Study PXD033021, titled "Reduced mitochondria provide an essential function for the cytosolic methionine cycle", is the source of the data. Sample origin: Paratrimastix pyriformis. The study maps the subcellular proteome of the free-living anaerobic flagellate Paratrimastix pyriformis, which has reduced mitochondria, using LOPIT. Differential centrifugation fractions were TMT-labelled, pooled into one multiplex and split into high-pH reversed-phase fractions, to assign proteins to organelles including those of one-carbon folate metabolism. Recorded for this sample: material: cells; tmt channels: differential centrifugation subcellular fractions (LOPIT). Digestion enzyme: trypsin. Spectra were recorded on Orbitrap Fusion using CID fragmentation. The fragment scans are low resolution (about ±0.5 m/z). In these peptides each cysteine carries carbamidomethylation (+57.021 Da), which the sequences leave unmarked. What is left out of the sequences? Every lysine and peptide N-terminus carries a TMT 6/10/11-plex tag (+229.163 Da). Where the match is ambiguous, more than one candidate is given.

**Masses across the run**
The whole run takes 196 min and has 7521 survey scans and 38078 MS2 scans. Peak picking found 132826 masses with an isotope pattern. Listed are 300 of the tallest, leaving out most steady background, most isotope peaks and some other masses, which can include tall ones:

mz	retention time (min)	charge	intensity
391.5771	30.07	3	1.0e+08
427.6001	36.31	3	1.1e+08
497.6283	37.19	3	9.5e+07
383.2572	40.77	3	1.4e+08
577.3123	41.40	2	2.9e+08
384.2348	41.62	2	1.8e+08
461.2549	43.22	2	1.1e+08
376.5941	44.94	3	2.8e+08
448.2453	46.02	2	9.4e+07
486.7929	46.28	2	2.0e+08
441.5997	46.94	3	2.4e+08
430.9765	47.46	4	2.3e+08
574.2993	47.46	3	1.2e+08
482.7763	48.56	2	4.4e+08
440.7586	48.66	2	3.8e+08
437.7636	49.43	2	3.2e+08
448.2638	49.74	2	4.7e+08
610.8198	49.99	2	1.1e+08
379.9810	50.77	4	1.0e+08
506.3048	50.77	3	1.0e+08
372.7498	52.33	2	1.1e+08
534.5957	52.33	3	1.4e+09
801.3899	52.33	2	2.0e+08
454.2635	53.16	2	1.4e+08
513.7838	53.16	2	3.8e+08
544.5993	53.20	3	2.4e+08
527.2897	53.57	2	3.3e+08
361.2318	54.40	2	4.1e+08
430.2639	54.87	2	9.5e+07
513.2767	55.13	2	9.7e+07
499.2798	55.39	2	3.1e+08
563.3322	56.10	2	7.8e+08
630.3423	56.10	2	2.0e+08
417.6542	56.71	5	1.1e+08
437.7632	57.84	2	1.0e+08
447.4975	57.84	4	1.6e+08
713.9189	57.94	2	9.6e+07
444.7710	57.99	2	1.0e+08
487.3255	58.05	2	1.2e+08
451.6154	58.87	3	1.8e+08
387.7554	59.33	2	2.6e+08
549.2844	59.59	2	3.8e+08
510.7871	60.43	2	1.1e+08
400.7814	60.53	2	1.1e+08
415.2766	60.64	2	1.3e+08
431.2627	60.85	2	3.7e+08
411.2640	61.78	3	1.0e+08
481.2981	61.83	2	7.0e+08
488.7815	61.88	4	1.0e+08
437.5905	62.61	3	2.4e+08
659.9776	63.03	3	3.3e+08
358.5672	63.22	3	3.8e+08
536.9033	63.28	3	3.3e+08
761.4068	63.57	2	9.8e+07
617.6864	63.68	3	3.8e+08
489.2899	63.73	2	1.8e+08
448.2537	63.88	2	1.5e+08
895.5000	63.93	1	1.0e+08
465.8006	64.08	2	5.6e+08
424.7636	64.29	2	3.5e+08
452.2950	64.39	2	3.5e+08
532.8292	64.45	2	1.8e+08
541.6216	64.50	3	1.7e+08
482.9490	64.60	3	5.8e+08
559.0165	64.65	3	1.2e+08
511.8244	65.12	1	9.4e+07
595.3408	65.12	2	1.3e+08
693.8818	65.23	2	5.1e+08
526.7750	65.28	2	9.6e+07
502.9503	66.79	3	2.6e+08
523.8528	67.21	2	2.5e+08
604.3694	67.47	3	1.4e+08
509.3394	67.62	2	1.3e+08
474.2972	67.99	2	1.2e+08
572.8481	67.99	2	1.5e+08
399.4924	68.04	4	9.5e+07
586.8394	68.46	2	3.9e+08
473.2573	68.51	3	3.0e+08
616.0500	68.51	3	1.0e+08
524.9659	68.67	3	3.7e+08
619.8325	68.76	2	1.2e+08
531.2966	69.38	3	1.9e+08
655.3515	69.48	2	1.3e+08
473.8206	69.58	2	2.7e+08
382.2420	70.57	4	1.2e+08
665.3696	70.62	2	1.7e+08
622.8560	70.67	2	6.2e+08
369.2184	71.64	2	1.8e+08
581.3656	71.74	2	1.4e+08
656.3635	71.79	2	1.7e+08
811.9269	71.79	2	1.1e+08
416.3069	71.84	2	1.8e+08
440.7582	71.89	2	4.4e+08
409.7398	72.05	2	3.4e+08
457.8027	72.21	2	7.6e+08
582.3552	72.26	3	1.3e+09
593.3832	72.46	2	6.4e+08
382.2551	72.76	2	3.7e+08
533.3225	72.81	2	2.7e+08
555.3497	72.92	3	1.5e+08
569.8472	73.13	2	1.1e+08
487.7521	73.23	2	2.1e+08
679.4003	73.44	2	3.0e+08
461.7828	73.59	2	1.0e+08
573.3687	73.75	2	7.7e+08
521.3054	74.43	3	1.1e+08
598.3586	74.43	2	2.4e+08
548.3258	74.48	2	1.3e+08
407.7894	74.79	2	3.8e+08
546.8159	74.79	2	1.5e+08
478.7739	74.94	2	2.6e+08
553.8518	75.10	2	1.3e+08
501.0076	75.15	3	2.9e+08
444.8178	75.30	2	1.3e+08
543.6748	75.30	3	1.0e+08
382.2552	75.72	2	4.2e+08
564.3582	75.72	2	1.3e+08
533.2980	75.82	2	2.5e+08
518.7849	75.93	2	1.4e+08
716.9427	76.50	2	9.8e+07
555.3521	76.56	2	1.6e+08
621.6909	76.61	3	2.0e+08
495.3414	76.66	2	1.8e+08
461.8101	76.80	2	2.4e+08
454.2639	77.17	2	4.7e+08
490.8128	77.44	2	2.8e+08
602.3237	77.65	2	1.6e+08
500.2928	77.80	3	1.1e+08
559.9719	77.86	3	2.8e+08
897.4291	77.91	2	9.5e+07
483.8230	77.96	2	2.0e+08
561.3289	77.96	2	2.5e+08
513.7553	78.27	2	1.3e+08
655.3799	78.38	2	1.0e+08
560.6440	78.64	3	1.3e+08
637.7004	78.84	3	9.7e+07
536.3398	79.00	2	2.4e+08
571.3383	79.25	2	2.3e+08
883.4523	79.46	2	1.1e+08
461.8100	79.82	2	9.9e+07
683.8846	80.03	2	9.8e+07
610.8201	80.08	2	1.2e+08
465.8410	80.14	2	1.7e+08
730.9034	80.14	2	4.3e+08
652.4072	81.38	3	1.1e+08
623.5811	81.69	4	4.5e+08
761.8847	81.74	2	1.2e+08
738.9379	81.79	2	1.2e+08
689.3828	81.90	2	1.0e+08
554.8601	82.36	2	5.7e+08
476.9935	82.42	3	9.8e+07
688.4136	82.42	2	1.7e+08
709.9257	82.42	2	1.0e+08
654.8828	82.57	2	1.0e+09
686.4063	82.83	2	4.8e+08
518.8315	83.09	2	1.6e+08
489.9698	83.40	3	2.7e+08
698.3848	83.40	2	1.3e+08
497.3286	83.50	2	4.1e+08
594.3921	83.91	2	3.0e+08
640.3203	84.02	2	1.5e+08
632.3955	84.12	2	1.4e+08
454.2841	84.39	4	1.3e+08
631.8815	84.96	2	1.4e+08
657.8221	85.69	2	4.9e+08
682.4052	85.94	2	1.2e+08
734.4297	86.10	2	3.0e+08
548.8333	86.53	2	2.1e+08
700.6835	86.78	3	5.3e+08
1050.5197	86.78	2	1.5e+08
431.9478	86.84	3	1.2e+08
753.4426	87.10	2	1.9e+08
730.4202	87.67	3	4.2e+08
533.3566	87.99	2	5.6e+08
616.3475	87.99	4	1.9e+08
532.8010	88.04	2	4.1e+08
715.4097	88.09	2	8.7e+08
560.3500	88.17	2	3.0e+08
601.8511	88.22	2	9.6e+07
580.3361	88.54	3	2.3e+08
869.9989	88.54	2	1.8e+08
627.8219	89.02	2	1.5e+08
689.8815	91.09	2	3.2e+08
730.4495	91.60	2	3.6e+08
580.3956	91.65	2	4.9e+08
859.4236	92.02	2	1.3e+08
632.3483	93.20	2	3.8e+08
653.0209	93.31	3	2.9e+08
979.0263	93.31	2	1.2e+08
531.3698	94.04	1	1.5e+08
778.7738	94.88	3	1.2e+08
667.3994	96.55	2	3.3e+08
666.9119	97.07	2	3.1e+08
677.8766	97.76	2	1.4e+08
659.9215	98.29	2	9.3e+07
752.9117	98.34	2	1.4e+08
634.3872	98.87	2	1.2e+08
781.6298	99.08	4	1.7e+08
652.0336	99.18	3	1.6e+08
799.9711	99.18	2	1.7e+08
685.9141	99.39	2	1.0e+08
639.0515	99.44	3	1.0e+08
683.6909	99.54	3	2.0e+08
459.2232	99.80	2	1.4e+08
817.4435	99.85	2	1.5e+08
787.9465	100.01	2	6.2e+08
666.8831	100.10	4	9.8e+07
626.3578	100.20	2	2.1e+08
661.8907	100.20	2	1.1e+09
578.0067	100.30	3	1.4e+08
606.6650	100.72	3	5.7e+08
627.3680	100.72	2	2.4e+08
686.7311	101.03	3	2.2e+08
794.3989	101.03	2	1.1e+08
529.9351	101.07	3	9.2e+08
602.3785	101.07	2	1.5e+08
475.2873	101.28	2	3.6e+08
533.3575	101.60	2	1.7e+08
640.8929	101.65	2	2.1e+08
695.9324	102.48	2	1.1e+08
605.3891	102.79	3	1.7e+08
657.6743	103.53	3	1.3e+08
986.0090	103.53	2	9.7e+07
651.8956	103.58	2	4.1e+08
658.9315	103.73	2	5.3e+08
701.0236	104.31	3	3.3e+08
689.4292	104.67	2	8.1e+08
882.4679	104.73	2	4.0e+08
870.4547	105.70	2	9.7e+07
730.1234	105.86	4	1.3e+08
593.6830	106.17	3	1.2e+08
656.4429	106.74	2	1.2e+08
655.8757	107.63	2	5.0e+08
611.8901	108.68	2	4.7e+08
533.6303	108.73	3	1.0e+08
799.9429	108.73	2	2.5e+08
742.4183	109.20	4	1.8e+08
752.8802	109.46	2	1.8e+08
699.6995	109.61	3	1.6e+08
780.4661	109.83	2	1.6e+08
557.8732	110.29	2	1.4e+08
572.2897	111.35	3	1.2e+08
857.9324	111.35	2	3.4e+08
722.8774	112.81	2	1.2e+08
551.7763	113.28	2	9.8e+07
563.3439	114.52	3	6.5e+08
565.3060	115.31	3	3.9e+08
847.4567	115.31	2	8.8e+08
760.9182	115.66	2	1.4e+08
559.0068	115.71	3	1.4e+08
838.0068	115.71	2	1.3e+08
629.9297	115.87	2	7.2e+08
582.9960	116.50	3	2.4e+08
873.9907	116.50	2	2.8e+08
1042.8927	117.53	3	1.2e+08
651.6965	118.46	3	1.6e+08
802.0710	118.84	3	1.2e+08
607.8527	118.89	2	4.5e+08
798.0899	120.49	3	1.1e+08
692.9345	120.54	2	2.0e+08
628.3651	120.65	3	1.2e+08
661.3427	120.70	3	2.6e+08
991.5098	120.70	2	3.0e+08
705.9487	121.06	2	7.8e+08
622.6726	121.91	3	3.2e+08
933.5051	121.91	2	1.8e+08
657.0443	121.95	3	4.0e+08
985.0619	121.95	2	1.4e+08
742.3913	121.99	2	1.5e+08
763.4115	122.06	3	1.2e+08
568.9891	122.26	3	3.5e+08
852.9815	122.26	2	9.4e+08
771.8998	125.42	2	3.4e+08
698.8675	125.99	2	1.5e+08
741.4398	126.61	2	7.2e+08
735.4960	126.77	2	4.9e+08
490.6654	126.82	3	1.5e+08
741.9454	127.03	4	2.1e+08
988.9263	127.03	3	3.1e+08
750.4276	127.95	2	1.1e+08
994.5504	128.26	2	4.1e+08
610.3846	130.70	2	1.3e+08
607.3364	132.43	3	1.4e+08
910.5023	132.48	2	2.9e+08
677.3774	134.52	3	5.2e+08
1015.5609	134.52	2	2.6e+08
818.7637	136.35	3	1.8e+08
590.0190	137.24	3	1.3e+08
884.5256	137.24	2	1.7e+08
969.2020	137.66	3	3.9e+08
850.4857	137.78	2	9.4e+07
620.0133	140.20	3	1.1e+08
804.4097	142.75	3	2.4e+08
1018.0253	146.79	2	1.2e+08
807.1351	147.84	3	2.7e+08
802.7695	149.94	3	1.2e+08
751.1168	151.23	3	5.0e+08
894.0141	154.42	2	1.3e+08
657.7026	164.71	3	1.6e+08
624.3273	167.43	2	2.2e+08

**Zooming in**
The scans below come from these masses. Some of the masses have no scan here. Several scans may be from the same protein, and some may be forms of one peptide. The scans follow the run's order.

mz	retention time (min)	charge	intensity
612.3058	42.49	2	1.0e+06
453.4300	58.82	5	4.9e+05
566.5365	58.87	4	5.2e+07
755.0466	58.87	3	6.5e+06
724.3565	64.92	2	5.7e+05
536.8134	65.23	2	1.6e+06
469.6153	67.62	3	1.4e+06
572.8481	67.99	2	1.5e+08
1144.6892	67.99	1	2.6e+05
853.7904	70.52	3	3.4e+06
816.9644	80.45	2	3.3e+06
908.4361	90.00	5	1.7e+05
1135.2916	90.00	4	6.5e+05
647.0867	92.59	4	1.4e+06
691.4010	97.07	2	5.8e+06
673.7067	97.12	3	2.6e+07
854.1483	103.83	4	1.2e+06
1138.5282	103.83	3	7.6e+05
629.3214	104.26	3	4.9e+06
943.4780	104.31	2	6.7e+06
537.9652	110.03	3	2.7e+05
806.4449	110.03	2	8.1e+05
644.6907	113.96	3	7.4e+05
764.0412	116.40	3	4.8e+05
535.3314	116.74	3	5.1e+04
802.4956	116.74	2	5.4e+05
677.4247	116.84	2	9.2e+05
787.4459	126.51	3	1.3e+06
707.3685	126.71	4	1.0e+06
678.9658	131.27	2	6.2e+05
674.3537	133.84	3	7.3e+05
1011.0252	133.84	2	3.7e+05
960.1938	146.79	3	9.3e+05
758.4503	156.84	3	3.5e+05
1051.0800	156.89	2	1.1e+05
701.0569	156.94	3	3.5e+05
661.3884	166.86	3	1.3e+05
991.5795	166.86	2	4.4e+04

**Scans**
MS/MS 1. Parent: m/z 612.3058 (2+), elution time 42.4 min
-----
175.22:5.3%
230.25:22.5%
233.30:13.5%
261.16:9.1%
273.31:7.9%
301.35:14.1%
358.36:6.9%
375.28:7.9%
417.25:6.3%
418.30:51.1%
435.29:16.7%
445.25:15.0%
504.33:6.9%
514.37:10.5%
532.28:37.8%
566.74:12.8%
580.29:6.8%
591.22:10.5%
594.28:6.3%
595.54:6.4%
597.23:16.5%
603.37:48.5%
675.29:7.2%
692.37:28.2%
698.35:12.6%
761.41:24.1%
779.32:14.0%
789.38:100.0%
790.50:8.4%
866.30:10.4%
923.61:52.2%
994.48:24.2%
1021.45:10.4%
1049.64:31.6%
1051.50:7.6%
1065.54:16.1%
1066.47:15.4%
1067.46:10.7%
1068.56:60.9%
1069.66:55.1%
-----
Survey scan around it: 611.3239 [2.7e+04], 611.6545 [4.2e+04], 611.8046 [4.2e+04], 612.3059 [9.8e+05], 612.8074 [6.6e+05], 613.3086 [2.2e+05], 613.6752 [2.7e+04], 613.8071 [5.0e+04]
Interpretation: AGSSPCPYR
Conf.: confident
Source protein: protein-tyrosine-phosphatase (PAPYR_3246, A0ABQ8UN49)
Fragment matches: 175.22 y1, 273.31 a1, 301.35 b1, 358.36 b2, 418.30 y3-NH3, 435.29 y3, 445.25 b3, 504.33 a4, 514.37 b4-H2O, 532.28 b4, 595.54 y4, 603.37 prec-H2O(2+), 675.29 y5-NH3, 692.37 y5, 761.41 y6-H2O or a6, 779.32 y6, 789.38 b6, 790.50 b6 13C, 866.30 y7, 923.61 y8, 1021.45 a8, 1049.64 b8

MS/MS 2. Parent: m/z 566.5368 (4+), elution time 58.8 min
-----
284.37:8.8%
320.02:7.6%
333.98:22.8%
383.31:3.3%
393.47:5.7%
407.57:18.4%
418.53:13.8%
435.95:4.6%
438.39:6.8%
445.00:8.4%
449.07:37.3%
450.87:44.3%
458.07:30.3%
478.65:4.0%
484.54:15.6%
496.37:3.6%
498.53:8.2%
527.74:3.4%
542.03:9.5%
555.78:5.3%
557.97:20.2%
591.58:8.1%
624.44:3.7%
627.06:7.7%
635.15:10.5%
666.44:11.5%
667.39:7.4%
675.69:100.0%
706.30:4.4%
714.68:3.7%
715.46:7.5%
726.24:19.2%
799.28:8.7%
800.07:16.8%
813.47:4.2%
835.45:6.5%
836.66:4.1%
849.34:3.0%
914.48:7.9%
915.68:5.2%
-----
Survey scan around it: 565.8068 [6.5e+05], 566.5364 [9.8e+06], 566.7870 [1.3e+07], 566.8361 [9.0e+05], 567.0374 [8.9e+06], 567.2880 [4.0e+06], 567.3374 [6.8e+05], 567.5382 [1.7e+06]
Interpretation: AHEVFTPAGECPNGAIHAR
Conf.: confident
Source protein: NADPH-dependent oxidoreductase (PAPYR_896, A0ABQ8UXJ1)
Fragment matches: 284.37 b3(2+) or y5(2+), 333.98 b4(2+), 383.31 y3, 407.57 b5(2+), 418.53 y12(3+) or y8(2+), 438.39 b2, 450.87 y13(3+), 458.07 b6(2+), 484.54 y14(3+), 496.37 y4, 498.53 y9(2+), 542.03 b8(2+), 591.58 y11(2+), 624.44 y6, 627.06 y12(2+), 635.15 b10(2+), 666.44 b4, 675.69 y13(2+), 726.24 y14(2+), 799.28 y15(2+), 813.47 b5, 835.45 y8, 914.48 b6

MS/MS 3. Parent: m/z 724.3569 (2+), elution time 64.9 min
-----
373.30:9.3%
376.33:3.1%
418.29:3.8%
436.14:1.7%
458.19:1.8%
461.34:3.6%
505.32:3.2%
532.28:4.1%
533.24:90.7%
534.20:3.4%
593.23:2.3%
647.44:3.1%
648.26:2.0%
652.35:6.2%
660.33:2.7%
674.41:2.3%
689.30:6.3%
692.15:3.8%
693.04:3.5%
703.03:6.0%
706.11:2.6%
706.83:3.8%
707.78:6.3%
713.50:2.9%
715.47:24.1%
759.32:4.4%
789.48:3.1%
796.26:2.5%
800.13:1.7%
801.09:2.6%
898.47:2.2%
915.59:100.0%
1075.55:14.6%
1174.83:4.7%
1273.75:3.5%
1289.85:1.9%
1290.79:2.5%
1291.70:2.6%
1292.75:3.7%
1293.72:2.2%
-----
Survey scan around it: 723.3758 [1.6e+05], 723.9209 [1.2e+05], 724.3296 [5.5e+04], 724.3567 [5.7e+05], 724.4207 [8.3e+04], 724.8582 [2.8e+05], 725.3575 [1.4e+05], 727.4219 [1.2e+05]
Interpretation: GMDPENSDVVR
Conf.: confident
Source protein: Uncharacterized protein (PAPYR_10728, A0ABQ8U5B0)
Fragment matches: 373.30 y3, 418.29 b2, 505.32 a3, 533.24 b3, 534.20 b3 13C, 689.30 y6, 715.47 prec-H2O(2+), 759.32 b5, 898.47 y8-NH3, 915.59 y8, 1075.55 b8, 1273.75 b10

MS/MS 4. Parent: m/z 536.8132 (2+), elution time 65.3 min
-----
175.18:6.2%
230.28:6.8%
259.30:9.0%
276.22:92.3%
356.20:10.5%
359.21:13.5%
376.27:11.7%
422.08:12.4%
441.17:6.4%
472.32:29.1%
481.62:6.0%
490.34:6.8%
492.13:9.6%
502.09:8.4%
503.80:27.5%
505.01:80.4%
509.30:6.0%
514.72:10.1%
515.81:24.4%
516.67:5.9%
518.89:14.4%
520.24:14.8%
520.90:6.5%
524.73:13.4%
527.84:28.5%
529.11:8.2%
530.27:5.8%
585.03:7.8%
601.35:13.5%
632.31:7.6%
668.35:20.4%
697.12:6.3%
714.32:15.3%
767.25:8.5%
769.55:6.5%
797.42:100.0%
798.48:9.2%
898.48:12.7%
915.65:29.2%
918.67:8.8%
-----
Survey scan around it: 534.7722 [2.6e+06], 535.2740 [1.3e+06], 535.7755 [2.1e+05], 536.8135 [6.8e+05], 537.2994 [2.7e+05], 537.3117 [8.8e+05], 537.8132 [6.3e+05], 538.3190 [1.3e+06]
Interpretation: ELPVETR
Conf.: fairly confident
Source protein: Sperm flagellar protein 2 (PAPYR_6105, A0ABQ8UKY8)
Fragment matches: 175.18 y1, 276.22 y2, 359.21 b1, 472.32 b2, 527.84 prec-H2O(2+), 601.35 y5, 668.35 b4, 714.32 y6, 797.42 b5, 798.48 b5 13C, 898.48 b6

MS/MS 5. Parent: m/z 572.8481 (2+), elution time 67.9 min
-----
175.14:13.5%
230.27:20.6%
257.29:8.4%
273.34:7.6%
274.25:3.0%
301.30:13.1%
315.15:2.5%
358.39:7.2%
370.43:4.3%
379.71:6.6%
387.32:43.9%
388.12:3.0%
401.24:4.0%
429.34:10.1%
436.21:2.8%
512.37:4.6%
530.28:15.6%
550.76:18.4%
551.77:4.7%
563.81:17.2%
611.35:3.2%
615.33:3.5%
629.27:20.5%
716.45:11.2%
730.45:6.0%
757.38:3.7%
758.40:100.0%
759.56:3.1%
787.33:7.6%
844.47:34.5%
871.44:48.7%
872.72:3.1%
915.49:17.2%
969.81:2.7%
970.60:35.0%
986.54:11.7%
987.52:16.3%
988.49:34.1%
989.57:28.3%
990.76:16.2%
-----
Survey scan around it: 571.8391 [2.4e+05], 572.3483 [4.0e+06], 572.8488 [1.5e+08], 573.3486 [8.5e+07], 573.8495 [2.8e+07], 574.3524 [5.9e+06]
Interpretation: AGATVEIVR
Conf.: confident
Source protein: NADPH-dependent oxidoreductase (PAPYR_896, A0ABQ8UXJ1)
Fragment matches: 175.14 y1, 257.29 y2-NH3, 273.34 a1, 301.30 b1, 358.39 b2, 387.32 y3, 388.12 y3 13C, 401.24 a3, 429.34 b3, 512.37 b4-H2O, 530.28 b4, 563.81 prec-H2O(2+), 611.35 b5-H2O, 615.33 y5, 629.27 b5, 716.45 y6, 730.45 a6, 758.40 b6, 759.56 b6 13C, 787.33 y7, 844.47 y8, 871.44 b7, 970.60 b8

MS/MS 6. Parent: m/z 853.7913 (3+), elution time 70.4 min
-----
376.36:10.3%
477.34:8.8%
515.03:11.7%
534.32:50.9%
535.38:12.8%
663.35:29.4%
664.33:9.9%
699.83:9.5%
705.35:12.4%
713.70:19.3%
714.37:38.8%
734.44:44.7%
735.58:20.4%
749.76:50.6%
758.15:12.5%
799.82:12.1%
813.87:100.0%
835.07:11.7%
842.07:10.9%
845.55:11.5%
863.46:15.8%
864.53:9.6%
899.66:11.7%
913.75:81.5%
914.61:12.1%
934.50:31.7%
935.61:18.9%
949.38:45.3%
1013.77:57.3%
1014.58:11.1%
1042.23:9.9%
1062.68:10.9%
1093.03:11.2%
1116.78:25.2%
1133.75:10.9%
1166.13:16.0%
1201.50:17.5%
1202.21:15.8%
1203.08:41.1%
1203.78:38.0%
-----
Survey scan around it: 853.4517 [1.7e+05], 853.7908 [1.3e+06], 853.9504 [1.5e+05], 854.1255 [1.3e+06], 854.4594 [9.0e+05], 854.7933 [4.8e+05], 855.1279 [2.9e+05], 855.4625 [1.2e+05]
Interpretation: VGYRPPEAQAQAQAEAEGTK
Conf.: confident
Source protein: protein-tyrosine-phosphatase (PAPYR_3246, A0ABQ8UN49)
Fragment matches: 376.36 y1, 477.34 y2, 515.03 b7(2+), 534.32 y3, 535.38 y3 13C, 663.35 y4, 664.33 y4 13C, 714.37 b11(2+), 734.44 y5, 735.58 y5 13C, 749.76 b12(2+), 813.87 b13(2+), 863.46 y6, 864.53 y6 13C, 899.66 b6, 913.75 b15(2+), 934.50 y7, 935.61 y7 13C, 949.38 b16(2+), 1013.77 b17(2+), 1042.23 b18(2+), 1062.68 y8, 1093.03 b19(2+)

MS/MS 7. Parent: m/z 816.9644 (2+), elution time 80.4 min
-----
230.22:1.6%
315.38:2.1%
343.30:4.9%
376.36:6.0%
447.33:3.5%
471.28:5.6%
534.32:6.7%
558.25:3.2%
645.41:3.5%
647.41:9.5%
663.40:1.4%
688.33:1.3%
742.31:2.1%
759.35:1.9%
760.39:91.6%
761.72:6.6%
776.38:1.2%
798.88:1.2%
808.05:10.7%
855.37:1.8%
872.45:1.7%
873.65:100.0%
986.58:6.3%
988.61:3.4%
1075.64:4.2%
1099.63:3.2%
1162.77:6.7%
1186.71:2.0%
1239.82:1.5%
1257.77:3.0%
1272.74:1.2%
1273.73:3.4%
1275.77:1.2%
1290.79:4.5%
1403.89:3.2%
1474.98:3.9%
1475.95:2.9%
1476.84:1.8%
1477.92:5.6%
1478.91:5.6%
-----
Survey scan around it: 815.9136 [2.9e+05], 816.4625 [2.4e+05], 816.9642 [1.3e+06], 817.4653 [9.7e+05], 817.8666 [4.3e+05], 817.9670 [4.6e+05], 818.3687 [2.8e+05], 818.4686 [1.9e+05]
Interpretation: LQSSDPELSAK
Conf.: confident
Source protein: DNA-directed RNA polymerase I and III subunit Rpc19 (PAPYR_62, A0ABQ8UZ72)
Fragment matches: 315.38 a1, 343.30 b1, 376.36 y1, 447.33 y2, 471.28 b2, 534.32 y3, 558.25 b3, 645.41 b4, 647.41 y4, 742.31 b5-H2O, 760.39 b5, 808.05 prec-H2O(2+), 873.65 y6, 986.58 b7, 988.61 y7, 1075.64 y8, 1099.63 b8, 1162.77 y9, 1186.71 b9, 1257.77 b10, 1272.74 y10-H2O, 1273.73 y10-NH3, 1290.79 y10

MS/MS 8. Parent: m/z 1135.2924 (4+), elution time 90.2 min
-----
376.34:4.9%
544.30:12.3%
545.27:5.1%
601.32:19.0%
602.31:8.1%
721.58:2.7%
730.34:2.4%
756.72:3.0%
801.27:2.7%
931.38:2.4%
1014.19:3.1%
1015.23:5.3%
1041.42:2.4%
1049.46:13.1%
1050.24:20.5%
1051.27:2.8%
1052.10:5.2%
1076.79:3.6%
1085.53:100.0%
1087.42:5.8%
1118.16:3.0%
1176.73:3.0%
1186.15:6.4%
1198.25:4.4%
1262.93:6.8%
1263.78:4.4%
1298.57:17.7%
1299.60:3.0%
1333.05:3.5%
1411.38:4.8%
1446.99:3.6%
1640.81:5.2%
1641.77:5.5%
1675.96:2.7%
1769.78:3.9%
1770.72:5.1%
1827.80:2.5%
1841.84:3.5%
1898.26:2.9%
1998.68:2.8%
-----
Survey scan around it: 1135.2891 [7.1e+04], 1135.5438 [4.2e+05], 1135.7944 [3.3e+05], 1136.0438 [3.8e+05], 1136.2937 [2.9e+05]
Interpretation: KQEQPEGGEAGEAGEAAAPEEAPEAEEEAEEEAEGPAK
Conf.: fairly confident
Source protein: protein-tyrosine-phosphatase (PAPYR_3246, A0ABQ8UN49)
Fragment matches: 376.34 y1, 544.30 y3, 545.27 y3 13C, 601.32 y4, 602.31 y4 13C, 721.58 b9(2+), 730.34 y5, 801.27 y6, 1014.19 b16(2+), 1041.42 y8-H2O, 1049.46 b17(2+), 1085.53 b18(2+), 1198.25 b20(2+), 1262.93 b21(2+), 1298.57 b22(2+), 1411.38 b24(2+), 1446.99 b25(2+), 1675.96 b29(2+), 1769.78 b13, 1770.72 b13 13C

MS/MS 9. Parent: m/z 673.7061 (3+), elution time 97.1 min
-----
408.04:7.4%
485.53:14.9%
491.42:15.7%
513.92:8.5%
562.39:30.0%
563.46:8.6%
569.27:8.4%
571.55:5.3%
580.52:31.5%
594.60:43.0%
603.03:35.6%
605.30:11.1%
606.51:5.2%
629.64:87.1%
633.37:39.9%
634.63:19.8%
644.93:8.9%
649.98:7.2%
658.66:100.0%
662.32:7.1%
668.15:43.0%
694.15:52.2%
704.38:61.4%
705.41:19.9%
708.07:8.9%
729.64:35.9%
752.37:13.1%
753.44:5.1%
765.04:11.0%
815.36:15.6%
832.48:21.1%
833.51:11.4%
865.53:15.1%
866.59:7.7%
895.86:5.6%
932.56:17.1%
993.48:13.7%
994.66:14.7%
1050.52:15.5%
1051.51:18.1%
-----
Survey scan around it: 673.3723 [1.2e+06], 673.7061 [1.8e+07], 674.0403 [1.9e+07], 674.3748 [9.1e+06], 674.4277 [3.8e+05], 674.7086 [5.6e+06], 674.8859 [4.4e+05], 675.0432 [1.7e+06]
Interpretation: FVEFIQGHQAAAKN[Deamidated]
Conf.: fairly confident
Source protein: NADPH-dependent oxidoreductase (PAPYR_896, A0ABQ8UXJ1)
Fragment matches: 485.53 y7(2+), 491.42 y2, 513.92 y8(2+), 562.39 y3, 563.46 y3 13C, 594.60 b8(2+), 605.30 b3, 629.64 b13(3+), 633.37 y4, 634.63 y10(2+), 658.66 b9(2+), 694.15 b10(2+), 704.38 y5, 705.41 y5 13C, 708.07 y11(2+), 729.64 b11(2+), 752.37 b4, 753.44 b4 13C, 765.04 b12(2+), 815.36 y6-NH3, 832.48 y6, 833.51 y6 13C, 865.53 b5, 866.59 b5 13C, 993.48 b6, 1050.52 b7

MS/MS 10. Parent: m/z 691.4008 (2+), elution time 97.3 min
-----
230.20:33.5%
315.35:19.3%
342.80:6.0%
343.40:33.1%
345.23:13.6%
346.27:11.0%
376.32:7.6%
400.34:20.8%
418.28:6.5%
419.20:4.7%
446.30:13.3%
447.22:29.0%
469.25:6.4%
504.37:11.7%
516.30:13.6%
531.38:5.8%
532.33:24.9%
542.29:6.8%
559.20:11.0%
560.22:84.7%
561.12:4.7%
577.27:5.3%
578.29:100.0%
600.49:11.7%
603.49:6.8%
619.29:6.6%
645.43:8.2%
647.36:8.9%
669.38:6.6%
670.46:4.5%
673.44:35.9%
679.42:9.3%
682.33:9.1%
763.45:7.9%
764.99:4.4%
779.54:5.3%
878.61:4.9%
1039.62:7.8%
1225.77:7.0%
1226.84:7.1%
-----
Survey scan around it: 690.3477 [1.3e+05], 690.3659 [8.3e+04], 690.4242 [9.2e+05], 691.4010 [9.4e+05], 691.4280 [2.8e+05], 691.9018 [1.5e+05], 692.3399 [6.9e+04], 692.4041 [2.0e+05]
Interpretation: IFECVGAK
Conf.: confident
Source protein: NADPH-dependent oxidoreductase (PAPYR_896, A0ABQ8UXJ1)
Fragment matches: 315.35 a1, 343.40 b1, 376.32 y1, 447.22 y2 or y6(2+), 504.37 y3, 603.49 y4, 619.29 b3, 682.33 prec-H2O(2+), 763.45 y5, 779.54 b4, 878.61 b5, 1039.62 y7

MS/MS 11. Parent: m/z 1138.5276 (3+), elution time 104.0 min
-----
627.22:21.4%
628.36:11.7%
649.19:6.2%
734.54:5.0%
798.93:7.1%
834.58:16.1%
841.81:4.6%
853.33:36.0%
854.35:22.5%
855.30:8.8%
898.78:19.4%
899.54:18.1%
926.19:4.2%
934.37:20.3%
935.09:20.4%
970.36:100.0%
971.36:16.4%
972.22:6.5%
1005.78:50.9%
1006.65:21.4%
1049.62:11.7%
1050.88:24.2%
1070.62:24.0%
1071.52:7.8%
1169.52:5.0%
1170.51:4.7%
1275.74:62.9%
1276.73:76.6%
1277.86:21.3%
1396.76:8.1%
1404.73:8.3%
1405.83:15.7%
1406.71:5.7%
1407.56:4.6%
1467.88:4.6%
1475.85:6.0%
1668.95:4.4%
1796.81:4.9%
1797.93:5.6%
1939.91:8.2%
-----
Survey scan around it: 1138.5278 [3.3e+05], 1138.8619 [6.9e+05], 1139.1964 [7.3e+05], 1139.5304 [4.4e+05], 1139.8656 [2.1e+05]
Interpretation: AGPEGEAEPEAEAEAEAAAEPEPVPEPEEPR
Conf.: fairly confident
Source protein: protein-tyrosine-phosphatase (PAPYR_3246, A0ABQ8UN49)
Fragment matches: 627.22 y5, 628.36 y5 13C, 734.54 b13(2+), 798.93 b14(2+), 834.58 b15(2+), 853.33 y7, 854.35 y7 13C, 898.78 b16(2+), 934.37 b17(2+) or y8-H2O, 970.36 b18(2+) or b8, 1005.78 b19(2+), 1049.62 y9, 1275.74 y11, 1396.76 b12, 1404.73 y12, 1467.88 b13, 1475.85 y13, 1796.81 b16, 1797.93 b16 13C

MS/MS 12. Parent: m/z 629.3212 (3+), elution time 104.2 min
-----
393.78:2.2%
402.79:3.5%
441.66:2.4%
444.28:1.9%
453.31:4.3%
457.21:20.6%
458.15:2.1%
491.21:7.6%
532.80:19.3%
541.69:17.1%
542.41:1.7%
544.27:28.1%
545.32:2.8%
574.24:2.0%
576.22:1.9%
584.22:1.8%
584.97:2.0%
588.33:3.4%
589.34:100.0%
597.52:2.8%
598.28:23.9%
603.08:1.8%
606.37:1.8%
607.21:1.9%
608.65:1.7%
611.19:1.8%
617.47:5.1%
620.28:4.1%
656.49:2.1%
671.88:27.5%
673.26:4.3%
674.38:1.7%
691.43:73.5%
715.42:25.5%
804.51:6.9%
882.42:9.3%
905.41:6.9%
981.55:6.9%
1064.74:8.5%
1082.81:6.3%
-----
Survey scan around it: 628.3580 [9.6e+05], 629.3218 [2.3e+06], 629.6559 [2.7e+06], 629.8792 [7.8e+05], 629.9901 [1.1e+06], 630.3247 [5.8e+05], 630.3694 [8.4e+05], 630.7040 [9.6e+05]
Interpretation: TAYDSDVTIFSPQGR
Conf.: fairly confident
Source protein: Proteasome subunit alpha type (PAPYR_5725, A0ABQ8UI99)
Fragment matches: 393.78 y7-H2O(2+), 402.79 y7(2+), 453.31 y8(2+), 457.21 y4, 458.15 y4 13C, 491.21 b7(2+), 532.80 b8-H2O(2+), 541.69 b8(2+), 544.27 y5, 545.32 y5 13C, 589.34 b9-H2O(2+), 598.28 b9(2+), 671.88 b10(2+), 691.43 y6, 715.42 b11(2+), 804.51 y7, 882.42 b6, 905.41 y8, 981.55 b7

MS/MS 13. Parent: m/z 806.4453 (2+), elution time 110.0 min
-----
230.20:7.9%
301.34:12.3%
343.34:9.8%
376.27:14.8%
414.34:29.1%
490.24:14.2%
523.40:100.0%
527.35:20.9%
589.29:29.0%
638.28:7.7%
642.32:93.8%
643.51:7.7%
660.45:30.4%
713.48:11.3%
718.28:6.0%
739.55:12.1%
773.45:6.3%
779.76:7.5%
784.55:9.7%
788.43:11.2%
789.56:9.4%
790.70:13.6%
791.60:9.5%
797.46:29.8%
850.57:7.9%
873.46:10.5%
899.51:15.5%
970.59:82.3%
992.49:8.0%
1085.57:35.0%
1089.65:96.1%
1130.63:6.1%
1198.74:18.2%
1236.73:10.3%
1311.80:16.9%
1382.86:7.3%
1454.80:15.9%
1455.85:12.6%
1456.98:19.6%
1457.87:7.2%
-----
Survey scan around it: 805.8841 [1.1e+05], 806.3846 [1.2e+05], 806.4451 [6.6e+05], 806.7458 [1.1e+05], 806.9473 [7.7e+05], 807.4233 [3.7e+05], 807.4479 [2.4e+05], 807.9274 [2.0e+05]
Interpretation: ALLDACTDFK
Conf.: confident
Source protein: Sperm flagellar protein 2 (PAPYR_6105, A0ABQ8UKY8)
Fragment matches: 301.34 b1, 376.27 y1, 414.34 b2, 523.40 y2, 527.35 b3, 638.28 y3, 642.32 b4, 643.51 b4 13C, 713.48 b5, 739.55 y4, 797.46 prec-H2O(2+), 873.46 b6, 899.51 y5, 970.59 y6, 1085.57 y7, 1089.65 b8, 1198.74 y8, 1236.73 b9, 1311.80 y9

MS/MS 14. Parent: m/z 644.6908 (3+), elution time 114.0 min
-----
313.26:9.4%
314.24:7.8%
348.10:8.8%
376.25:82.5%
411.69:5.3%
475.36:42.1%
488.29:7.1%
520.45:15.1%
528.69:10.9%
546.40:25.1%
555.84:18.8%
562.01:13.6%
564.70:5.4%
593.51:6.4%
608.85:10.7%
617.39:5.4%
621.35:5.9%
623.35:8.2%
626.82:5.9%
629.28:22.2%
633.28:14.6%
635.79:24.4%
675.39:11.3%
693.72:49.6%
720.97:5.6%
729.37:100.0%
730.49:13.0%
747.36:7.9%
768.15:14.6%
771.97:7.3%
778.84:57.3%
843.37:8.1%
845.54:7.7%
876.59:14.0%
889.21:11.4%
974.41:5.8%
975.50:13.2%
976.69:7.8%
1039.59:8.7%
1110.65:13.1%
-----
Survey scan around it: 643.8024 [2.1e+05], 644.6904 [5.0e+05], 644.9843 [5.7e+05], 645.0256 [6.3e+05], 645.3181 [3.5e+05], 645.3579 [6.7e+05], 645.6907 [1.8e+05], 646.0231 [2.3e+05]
Interpretation: LYQIEYAM[Oxidation]EAVK
Conf.: confident
Source protein: Proteasome subunit alpha type (PAPYR_5725, A0ABQ8UI99)
Fragment matches: 376.25 y1, 411.69 y5(2+), 475.36 y2, 488.29 b2-H2O, 520.45 b6(2+), 528.69 y7(2+), 546.40 y3, 555.84 b7(2+), 593.51 y8(2+), 617.39 b3-NH3, 629.28 b8(2+), 675.39 y4, 693.72 b9(2+), 729.37 b10(2+), 747.36 b4, 778.84 b11(2+), 876.59 b5, 1039.59 b6, 1110.65 b7

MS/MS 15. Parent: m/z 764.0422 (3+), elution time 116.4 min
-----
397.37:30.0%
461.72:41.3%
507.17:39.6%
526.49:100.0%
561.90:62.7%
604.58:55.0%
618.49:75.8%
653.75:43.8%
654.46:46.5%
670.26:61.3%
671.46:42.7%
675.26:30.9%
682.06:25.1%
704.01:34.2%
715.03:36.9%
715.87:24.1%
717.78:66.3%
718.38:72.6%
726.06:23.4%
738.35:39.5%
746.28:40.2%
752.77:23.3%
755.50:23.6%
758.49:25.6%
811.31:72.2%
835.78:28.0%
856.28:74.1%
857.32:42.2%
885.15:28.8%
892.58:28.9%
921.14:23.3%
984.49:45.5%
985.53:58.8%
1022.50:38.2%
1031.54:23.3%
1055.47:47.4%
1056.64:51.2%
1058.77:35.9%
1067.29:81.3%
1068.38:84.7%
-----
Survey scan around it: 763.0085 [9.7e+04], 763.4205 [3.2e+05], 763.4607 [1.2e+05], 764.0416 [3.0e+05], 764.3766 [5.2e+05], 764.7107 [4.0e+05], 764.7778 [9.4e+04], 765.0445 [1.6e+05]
Interpretation: YERDEEAIAQWYGQFR
Conf.: confident
Source protein: Sperm flagellar protein 2 (PAPYR_6105, A0ABQ8UKY8)
Fragment matches: 397.37 b4(2+), 461.72 b5(2+), 507.17 y4, 561.90 b7(2+), 618.49 b8(2+), 653.75 b9(2+), 670.26 y5, 717.78 b10(2+), 811.31 b11(2+), 856.28 y6, 857.32 y6 13C, 885.15 y14(2+), 892.58 b12(2+), 921.14 b13(2+), 984.49 y7, 1055.47 y8, 1058.77 b15(2+)

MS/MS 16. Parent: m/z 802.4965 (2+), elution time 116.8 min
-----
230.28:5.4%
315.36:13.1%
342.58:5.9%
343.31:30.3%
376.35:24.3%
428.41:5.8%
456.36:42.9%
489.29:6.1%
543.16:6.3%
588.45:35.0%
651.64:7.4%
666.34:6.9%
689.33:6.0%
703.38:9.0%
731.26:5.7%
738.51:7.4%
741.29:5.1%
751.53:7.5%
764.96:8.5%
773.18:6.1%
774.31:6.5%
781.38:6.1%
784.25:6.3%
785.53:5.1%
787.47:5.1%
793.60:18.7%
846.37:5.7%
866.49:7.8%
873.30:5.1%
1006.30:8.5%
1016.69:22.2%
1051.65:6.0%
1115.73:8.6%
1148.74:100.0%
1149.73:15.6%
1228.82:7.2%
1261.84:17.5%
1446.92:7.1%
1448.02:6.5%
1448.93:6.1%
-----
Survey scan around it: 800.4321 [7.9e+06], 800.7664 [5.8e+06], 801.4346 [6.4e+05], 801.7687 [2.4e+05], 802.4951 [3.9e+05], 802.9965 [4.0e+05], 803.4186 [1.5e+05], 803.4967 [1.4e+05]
Interpretation: LLPGQYDVIK
Conf.: confident
Source protein: Uncharacterized protein (PAPYR_10728, A0ABQ8U5B0)
Fragment matches: 315.36 a1, 343.31 b1, 376.35 y1, 428.41 a2, 456.36 b2, 588.45 y3, 703.38 y4, 738.51 b5, 793.60 prec-H2O(2+), 866.49 y5, 1016.69 b7, 1051.65 y7, 1115.73 b8, 1148.74 y8, 1149.73 y8 13C, 1228.82 b9, 1261.84 y9

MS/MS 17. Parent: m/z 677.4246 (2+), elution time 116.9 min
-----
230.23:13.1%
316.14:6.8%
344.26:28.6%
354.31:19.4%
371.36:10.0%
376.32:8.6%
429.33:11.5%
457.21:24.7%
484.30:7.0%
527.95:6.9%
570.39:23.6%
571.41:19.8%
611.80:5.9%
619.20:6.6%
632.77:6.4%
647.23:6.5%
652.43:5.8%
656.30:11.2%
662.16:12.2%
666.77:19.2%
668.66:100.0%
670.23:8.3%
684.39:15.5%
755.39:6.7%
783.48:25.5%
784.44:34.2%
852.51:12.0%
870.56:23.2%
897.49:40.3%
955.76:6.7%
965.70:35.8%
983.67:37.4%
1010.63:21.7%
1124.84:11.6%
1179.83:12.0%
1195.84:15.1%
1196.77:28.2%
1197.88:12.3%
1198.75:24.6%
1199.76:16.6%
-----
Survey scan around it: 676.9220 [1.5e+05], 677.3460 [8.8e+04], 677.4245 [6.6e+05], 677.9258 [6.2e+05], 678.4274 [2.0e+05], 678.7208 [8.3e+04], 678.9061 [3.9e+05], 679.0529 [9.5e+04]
Interpretation: NLLNVSLPVR
Conf.: confident
Source protein: Oxysterol-binding protein 9 (PAPYR_4376, A0ABQ8USB9)
Fragment matches: 316.14 a1, 344.26 b1, 354.31 y3-NH3, 371.36 y3, 429.33 a2, 457.21 b2, 484.30 y4, 570.39 b3, 652.43 y6-H2O, 668.66 prec-H2O(2+), 684.39 b4, 783.48 b5, 784.44 y7, 852.51 b6-H2O, 870.56 b6, 897.49 y8, 983.67 b7, 1010.63 y9, 1179.83 b9

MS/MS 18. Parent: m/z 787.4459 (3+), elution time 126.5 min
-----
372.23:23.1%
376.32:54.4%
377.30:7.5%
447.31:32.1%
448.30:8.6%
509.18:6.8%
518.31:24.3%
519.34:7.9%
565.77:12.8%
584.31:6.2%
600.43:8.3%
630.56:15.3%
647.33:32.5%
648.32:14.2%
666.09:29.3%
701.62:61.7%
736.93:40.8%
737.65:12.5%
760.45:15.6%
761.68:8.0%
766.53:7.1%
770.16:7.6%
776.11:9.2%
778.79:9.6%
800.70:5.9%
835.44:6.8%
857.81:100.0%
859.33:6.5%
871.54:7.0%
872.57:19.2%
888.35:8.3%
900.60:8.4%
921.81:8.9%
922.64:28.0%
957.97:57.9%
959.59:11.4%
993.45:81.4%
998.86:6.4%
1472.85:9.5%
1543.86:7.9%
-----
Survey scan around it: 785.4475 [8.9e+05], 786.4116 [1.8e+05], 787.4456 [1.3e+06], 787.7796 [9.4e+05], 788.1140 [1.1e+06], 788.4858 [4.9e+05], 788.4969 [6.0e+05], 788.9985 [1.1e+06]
Interpretation: AAPPPDPAAIEAAAQLEAAK
Conf.: fairly confident
Source protein: Sperm flagellar protein 2 (PAPYR_6105, A0ABQ8UKY8)
Fragment matches: 372.23 b2, 376.32 y1, 377.30 y1 13C, 447.31 y2, 448.30 y2 13C, 509.18 b9(2+), 518.31 y3, 519.34 y3 13C, 565.77 b10(2+), 630.56 b11(2+), 647.33 y4, 648.32 y4 13C, 666.09 b12(2+), 701.62 b13(2+), 736.93 b14(2+), 760.45 y5, 857.81 b16(2+), 871.54 y6-NH3, 921.81 b17(2+), 957.97 b18(2+), 959.59 y7, 993.45 b19(2+), 1472.85 b14

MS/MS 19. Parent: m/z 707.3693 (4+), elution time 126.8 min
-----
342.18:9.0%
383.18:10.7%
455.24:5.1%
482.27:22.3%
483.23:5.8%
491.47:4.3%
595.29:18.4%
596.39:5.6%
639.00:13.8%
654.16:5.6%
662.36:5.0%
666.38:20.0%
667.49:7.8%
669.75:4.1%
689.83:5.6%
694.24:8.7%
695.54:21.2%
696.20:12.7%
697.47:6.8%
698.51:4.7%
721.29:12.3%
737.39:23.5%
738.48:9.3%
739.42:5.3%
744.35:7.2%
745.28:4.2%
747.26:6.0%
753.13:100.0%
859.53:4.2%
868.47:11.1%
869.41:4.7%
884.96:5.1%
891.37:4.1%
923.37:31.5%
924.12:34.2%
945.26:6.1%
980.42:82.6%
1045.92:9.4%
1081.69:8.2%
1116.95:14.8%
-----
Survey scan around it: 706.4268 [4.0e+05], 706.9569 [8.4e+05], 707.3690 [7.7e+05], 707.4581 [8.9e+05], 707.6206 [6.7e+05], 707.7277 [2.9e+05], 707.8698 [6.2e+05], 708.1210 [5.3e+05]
Interpretation: ECLDKGDEVPDELMAALVAHR
Conf.: confident
Source protein: Sperm flagellar protein 2 (PAPYR_6105, A0ABQ8UKY8)
Fragment matches: 383.18 y3, 482.27 y4, 483.23 y4 13C, 491.47 y9(2+), 595.29 y5, 596.39 y5 13C, 639.00 b7(2+), 666.38 y6, 667.49 y6 13C, 694.24 y17(3+) or b8-H2O(2+), 737.39 y7, 738.48 y7 13C, 747.26 b4, 753.13 b9(2+), 868.47 y8, 869.41 y8 13C, 923.37 b12(2+), 980.42 b13(2+), 1045.92 b14(2+), 1116.95 b16(2+)

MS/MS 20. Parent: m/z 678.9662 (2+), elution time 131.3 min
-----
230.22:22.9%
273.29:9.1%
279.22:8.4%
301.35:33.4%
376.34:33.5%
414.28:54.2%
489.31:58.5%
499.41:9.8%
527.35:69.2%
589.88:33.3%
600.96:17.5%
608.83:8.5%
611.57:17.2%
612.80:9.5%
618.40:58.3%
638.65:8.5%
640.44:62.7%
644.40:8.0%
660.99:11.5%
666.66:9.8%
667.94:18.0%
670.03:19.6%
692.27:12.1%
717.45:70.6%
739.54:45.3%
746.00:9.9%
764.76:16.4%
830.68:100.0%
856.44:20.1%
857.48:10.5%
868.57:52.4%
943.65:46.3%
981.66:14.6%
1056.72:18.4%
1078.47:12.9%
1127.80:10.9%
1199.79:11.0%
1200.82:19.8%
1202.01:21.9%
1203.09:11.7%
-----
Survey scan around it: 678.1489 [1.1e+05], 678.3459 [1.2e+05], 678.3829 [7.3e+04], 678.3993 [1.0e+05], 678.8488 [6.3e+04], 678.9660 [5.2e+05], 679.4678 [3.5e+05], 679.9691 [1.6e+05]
Interpretation: ALILVELK
Conf.: confident
Source protein: Protein kinase domain-containing protein (PAPYR_7951, A0ABQ8UF45)
Fragment matches: 273.29 a1, 301.35 b1, 376.34 y1, 414.28 b2, 489.31 y2, 499.41 a3, 527.35 b3, 618.40 y3, 640.44 b4, 670.03 prec-H2O(2+), 717.45 y4, 739.54 b5, 830.68 y5, 868.57 b6, 943.65 y6, 981.66 b7, 1056.72 y7

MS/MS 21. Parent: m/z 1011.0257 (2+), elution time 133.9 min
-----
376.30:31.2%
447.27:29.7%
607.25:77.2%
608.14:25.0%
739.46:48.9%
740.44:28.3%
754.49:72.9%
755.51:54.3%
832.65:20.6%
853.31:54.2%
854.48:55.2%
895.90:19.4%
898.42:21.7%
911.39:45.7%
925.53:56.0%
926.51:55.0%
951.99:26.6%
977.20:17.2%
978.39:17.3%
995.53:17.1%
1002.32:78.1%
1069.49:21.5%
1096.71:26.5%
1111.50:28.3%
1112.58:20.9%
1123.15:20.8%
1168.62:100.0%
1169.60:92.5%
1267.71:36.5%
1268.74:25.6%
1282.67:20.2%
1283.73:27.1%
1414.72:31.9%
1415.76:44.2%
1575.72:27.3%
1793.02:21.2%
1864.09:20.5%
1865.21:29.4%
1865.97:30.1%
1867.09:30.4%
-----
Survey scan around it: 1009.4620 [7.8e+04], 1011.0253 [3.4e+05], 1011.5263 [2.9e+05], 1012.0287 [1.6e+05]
Interpretation: TFEFVGWGEYEAK
Conf.: confident
Source protein: Oxysterol-binding protein 9 (PAPYR_4376, A0ABQ8USB9)
Fragment matches: 376.30 y1, 447.27 y2, 607.25 b3, 608.14 b3 13C, 739.46 y4, 740.44 y4 13C, 754.49 b4, 853.31 b5, 925.53 y6, 1002.32 prec-H2O(2+), 1096.71 b7, 1111.50 y7, 1112.58 y7 13C, 1168.62 y8, 1169.60 y8 13C, 1267.71 y9, 1268.74 y9 13C, 1282.67 b9, 1414.72 y10

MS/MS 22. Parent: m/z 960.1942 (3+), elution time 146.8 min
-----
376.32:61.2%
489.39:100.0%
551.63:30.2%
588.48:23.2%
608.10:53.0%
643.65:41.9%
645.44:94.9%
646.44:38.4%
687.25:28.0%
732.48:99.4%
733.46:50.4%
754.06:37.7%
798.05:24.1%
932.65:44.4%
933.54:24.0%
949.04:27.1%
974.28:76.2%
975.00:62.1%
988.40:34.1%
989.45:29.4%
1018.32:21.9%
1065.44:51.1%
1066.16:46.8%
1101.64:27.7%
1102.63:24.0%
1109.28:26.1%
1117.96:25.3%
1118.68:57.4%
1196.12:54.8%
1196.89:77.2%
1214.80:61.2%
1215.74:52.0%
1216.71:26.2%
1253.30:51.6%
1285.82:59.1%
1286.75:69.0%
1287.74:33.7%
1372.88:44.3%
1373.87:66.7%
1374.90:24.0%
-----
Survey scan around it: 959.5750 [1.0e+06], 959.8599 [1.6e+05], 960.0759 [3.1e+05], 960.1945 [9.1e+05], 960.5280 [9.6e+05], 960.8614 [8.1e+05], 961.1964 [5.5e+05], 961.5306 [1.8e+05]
Interpretation: LAECDGILIASPEYNASISGVLK
Conf.: confident
Source protein: NADPH-dependent oxidoreductase (PAPYR_896, A0ABQ8UXJ1)
Fragment matches: 376.32 y1, 489.39 y2, 588.48 y3, 645.44 y4, 646.44 y4 13C, 687.25 b11(2+), 732.48 y5, 733.46 y5 13C, 754.06 y12(2+), 932.65 y7, 933.54 y7 13C, 974.28 b16(2+), 988.40 b7, 1101.64 b8, 1102.63 b8 13C, 1214.80 b9, 1215.74 b9 13C, 1285.82 b10, 1372.88 b11

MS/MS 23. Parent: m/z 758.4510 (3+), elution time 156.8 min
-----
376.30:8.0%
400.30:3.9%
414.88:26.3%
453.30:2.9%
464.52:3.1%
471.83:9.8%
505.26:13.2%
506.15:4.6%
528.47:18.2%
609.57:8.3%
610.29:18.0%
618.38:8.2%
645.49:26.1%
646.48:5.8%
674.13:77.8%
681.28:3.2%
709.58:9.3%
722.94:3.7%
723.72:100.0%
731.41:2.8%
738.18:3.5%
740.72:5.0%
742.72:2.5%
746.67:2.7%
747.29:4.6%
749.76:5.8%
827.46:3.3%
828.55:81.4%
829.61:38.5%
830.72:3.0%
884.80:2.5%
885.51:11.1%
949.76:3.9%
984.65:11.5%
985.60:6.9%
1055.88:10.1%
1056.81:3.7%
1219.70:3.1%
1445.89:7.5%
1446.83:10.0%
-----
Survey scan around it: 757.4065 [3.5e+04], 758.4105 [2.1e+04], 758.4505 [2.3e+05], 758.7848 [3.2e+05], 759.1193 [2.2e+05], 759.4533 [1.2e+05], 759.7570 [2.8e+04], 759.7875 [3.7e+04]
Interpretation: GIPALNM[Oxidation]IYAGVPLLEK
Conf.: confident
Source protein: protein-tyrosine-phosphatase (PAPYR_3246, A0ABQ8UN49)
Fragment matches: 376.30 y1, 400.30 b2, 414.88 y5(2+), 464.52 y6(2+), 471.83 b7(2+), 505.26 y2, 506.15 y2 13C, 528.47 y8(2+) or b8(2+), 609.57 b9(2+) or y9(2+), 618.38 y3, 645.49 b10(2+), 674.13 b11(2+), 681.28 b5, 723.72 b12(2+), 731.41 y4, 828.55 y5, 829.61 y5 13C, 885.51 b15(2+), 949.76 b16(2+), 984.65 y7, 985.60 y7 13C, 1055.88 y8 or b8, 1445.89 b12

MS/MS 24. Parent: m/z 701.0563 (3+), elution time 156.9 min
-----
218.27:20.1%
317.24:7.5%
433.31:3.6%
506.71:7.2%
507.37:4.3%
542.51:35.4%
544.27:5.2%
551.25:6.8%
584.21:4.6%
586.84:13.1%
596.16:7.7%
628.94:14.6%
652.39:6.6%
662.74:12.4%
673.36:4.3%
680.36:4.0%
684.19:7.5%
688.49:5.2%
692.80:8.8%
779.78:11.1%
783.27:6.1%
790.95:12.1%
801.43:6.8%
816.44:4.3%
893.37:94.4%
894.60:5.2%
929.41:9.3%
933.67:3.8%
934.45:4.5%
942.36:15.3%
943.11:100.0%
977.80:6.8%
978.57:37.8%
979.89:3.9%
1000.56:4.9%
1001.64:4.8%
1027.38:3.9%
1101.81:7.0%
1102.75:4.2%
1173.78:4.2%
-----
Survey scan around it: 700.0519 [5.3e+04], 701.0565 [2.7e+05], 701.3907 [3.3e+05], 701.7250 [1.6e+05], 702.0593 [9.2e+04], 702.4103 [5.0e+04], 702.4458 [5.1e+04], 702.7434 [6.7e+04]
Interpretation: AMVLTALTAAQQENLVAQ
Conf.: fairly confident
Source protein: protein-tyrosine-phosphatase (PAPYR_3246, A0ABQ8UN49)
Fragment matches: 218.27 y2, 317.24 y3, 542.51 b9-H2O(2+), 544.27 y5, 586.84 b10(2+), 673.36 y6, 779.78 b13(2+), 801.43 y7, 816.44 b6, 893.37 b15(2+), 929.41 y8, 933.67 b16-H2O(2+), 942.36 b16(2+), 1000.56 y9, 1101.81 b9, 1102.75 b9 13C

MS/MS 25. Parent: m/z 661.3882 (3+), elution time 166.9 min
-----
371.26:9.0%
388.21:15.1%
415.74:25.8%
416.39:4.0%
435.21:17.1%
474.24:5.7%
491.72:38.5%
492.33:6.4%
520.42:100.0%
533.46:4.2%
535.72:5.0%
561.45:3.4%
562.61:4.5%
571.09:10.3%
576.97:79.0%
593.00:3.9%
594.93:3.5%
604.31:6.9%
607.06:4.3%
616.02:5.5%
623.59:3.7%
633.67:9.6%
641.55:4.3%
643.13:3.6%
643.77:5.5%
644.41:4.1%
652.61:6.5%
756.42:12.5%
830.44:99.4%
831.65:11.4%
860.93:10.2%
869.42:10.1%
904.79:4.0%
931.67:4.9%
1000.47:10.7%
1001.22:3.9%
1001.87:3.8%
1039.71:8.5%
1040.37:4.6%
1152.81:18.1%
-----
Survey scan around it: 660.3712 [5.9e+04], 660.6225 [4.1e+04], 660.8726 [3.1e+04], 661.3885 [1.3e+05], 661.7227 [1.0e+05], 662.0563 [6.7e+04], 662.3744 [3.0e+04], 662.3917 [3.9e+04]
Interpretation: DLVAQLLGIPEASLASR
Conf.: fairly confident
Source protein: Aminoglycoside phosphotransferase domain-containing protein (PAPYR_9027, A0ABQ8UDJ8)
Fragment matches: 415.74 y8(2+), 435.21 b6(2+), 491.72 y10-H2O(2+) or b7(2+), 520.42 b8(2+), 533.46 y5, 576.97 b9(2+), 604.31 y6, 756.42 b5, 830.44 y8, 860.93 b15(2+), 869.42 b6, 904.79 b16(2+), 1000.47 y10, 1039.71 b8, 1152.81 b9

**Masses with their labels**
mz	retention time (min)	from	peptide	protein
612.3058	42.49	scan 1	AGSSPCPYR	protein-tyrosine-phosphatase (A0ABQ8UN49)
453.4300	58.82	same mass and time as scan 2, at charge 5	AHEVFTPAGECPNGAIHAR	NADPH-dependent oxidoreductase (A0ABQ8UXJ1)
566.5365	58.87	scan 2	AHEVFTPAGECPNGAIHAR	NADPH-dependent oxidoreductase (A0ABQ8UXJ1)
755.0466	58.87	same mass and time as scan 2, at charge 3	AHEVFTPAGECPNGAIHAR	NADPH-dependent oxidoreductase (A0ABQ8UXJ1)
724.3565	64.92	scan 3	GMDPENSDVVR	Uncharacterized protein (A0ABQ8U5B0)
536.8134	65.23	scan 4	ELPVETR	Sperm flagellar protein 2 (A0ABQ8UKY8)
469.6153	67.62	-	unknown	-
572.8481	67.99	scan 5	AGATVEIVR	NADPH-dependent oxidoreductase (A0ABQ8UXJ1)
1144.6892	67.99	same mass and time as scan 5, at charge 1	AGATVEIVR	NADPH-dependent oxidoreductase (A0ABQ8UXJ1)
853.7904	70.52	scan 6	VGYRPPEAQAQAQAEAEGTK	protein-tyrosine-phosphatase (A0ABQ8UN49)
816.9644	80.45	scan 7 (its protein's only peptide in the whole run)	LQSSDPELSAK	DNA-directed RNA polymerase I and III subunit Rpc19 (A0ABQ8UZ72) (rests on one peptide)
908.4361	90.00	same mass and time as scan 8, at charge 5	KQEQPEGGEAGEAGEAAAPEEAPEAEEEAEEEAEGPAK	protein-tyrosine-phosphatase (A0ABQ8UN49)
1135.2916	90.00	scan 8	KQEQPEGGEAGEAGEAAAPEEAPEAEEEAEEEAEGPAK	protein-tyrosine-phosphatase (A0ABQ8UN49)
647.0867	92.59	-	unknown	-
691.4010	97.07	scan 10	IFECVGAK	NADPH-dependent oxidoreductase (A0ABQ8UXJ1)
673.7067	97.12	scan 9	FVEFIQGHQAAAKN[Deamidated]	NADPH-dependent oxidoreductase (A0ABQ8UXJ1)
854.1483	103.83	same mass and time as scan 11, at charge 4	AGPEGEAEPEAEAEAEAAAEPEPVPEPEEPR	protein-tyrosine-phosphatase (A0ABQ8UN49)
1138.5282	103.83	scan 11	AGPEGEAEPEAEAEAEAAAEPEPVPEPEEPR	protein-tyrosine-phosphatase (A0ABQ8UN49)
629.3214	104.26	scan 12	TAYDSDVTIFSPQGR	Proteasome subunit alpha type (A0ABQ8UI99)
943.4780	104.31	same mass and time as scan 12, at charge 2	TAYDSDVTIFSPQGR	Proteasome subunit alpha type (A0ABQ8UI99)
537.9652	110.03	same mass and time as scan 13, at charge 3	ALLDACTDFK	Sperm flagellar protein 2 (A0ABQ8UKY8)
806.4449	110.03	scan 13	ALLDACTDFK	Sperm flagellar protein 2 (A0ABQ8UKY8)
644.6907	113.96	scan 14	LYQIEYAM[Oxidation]EAVK	Proteasome subunit alpha type (A0ABQ8UI99)
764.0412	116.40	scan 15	YERDEEAIAQWYGQFR	Sperm flagellar protein 2 (A0ABQ8UKY8)
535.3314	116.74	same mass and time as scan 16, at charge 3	LLPGQYDVIK	Uncharacterized protein (A0ABQ8U5B0)
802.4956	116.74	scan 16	LLPGQYDVIK	Uncharacterized protein (A0ABQ8U5B0)
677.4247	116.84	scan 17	NLLNVSLPVR	Oxysterol-binding protein 9 (A0ABQ8USB9)
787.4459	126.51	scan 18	AAPPPDPAAIEAAAQLEAAK	Sperm flagellar protein 2 (A0ABQ8UKY8)
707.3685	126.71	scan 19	ECLDKGDEVPDELMAALVAHR	Sperm flagellar protein 2 (A0ABQ8UKY8)
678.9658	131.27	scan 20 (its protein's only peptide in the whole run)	ALILVELK	Protein kinase domain-containing protein (A0ABQ8UF45) (rests on one peptide)
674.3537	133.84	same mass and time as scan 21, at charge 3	TFEFVGWGEYEAK	Oxysterol-binding protein 9 (A0ABQ8USB9)
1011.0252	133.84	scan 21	TFEFVGWGEYEAK	Oxysterol-binding protein 9 (A0ABQ8USB9)
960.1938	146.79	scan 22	LAECDGILIASPEYNASISGVLK	NADPH-dependent oxidoreductase (A0ABQ8UXJ1)
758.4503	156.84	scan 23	GIPALNM[Oxidation]IYAGVPLLEK	protein-tyrosine-phosphatase (A0ABQ8UN49)
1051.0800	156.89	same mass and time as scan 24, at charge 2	AMVLTALTAAQQENLVAQ	protein-tyrosine-phosphatase (A0ABQ8UN49)
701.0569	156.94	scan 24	AMVLTALTAAQQENLVAQ	protein-tyrosine-phosphatase (A0ABQ8UN49)
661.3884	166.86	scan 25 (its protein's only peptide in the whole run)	DLVAQLLGIPEASLASR	Aminoglycoside phosphotransferase domain-containing protein (A0ABQ8UDJ8) (rests on one peptide)
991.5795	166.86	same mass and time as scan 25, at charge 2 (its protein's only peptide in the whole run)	DLVAQLLGIPEASLASR	Aminoglycoside phosphotransferase domain-containing protein (A0ABQ8UDJ8) (rests on one peptide)

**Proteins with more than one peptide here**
- Scans 1, 6, 8, 11, 23 and 24: 6 peptides of protein-tyrosine-phosphatase (PAPYR_3246, A0ABQ8UN49). These scans cover residues 970-989, 1092-1122, 1197-1234, 1322-1339, 1442-1458 and 1471-1479 of its 1615 residues.
- Scans 2, 5, 9, 10 and 22: 5 peptides of NADPH-dependent oxidoreductase (PAPYR_896, A0ABQ8UXJ1). These scans cover residues 31-39, 69-91, 140-147, 162-180 and 188-201 of its 201 residues.
- Scans 3 and 16: 2 peptides of Uncharacterized protein (PAPYR_10728, A0ABQ8U5B0). These scans cover residues 221-241 of its 803 residues.
- Scans 4, 13, 15, 18 and 19: 5 peptides of Sperm flagellar protein 2 (PAPYR_6105, A0ABQ8UKY8). These scans cover residues 22-28, 536-556, 808-827, 840-855 and 1937-1946 of its 1987 residues.
- Scans 12 and 14: 2 peptides of Proteasome subunit alpha type (PAPYR_5725, A0ABQ8UI99). These scans cover residues 4-30 of its 237 residues.
- Scans 17 and 21: 2 peptides of Oxysterol-binding protein 9 (PAPYR_4376, A0ABQ8USB9). These scans cover residues 134-143 and 238-250 of its 504 residues.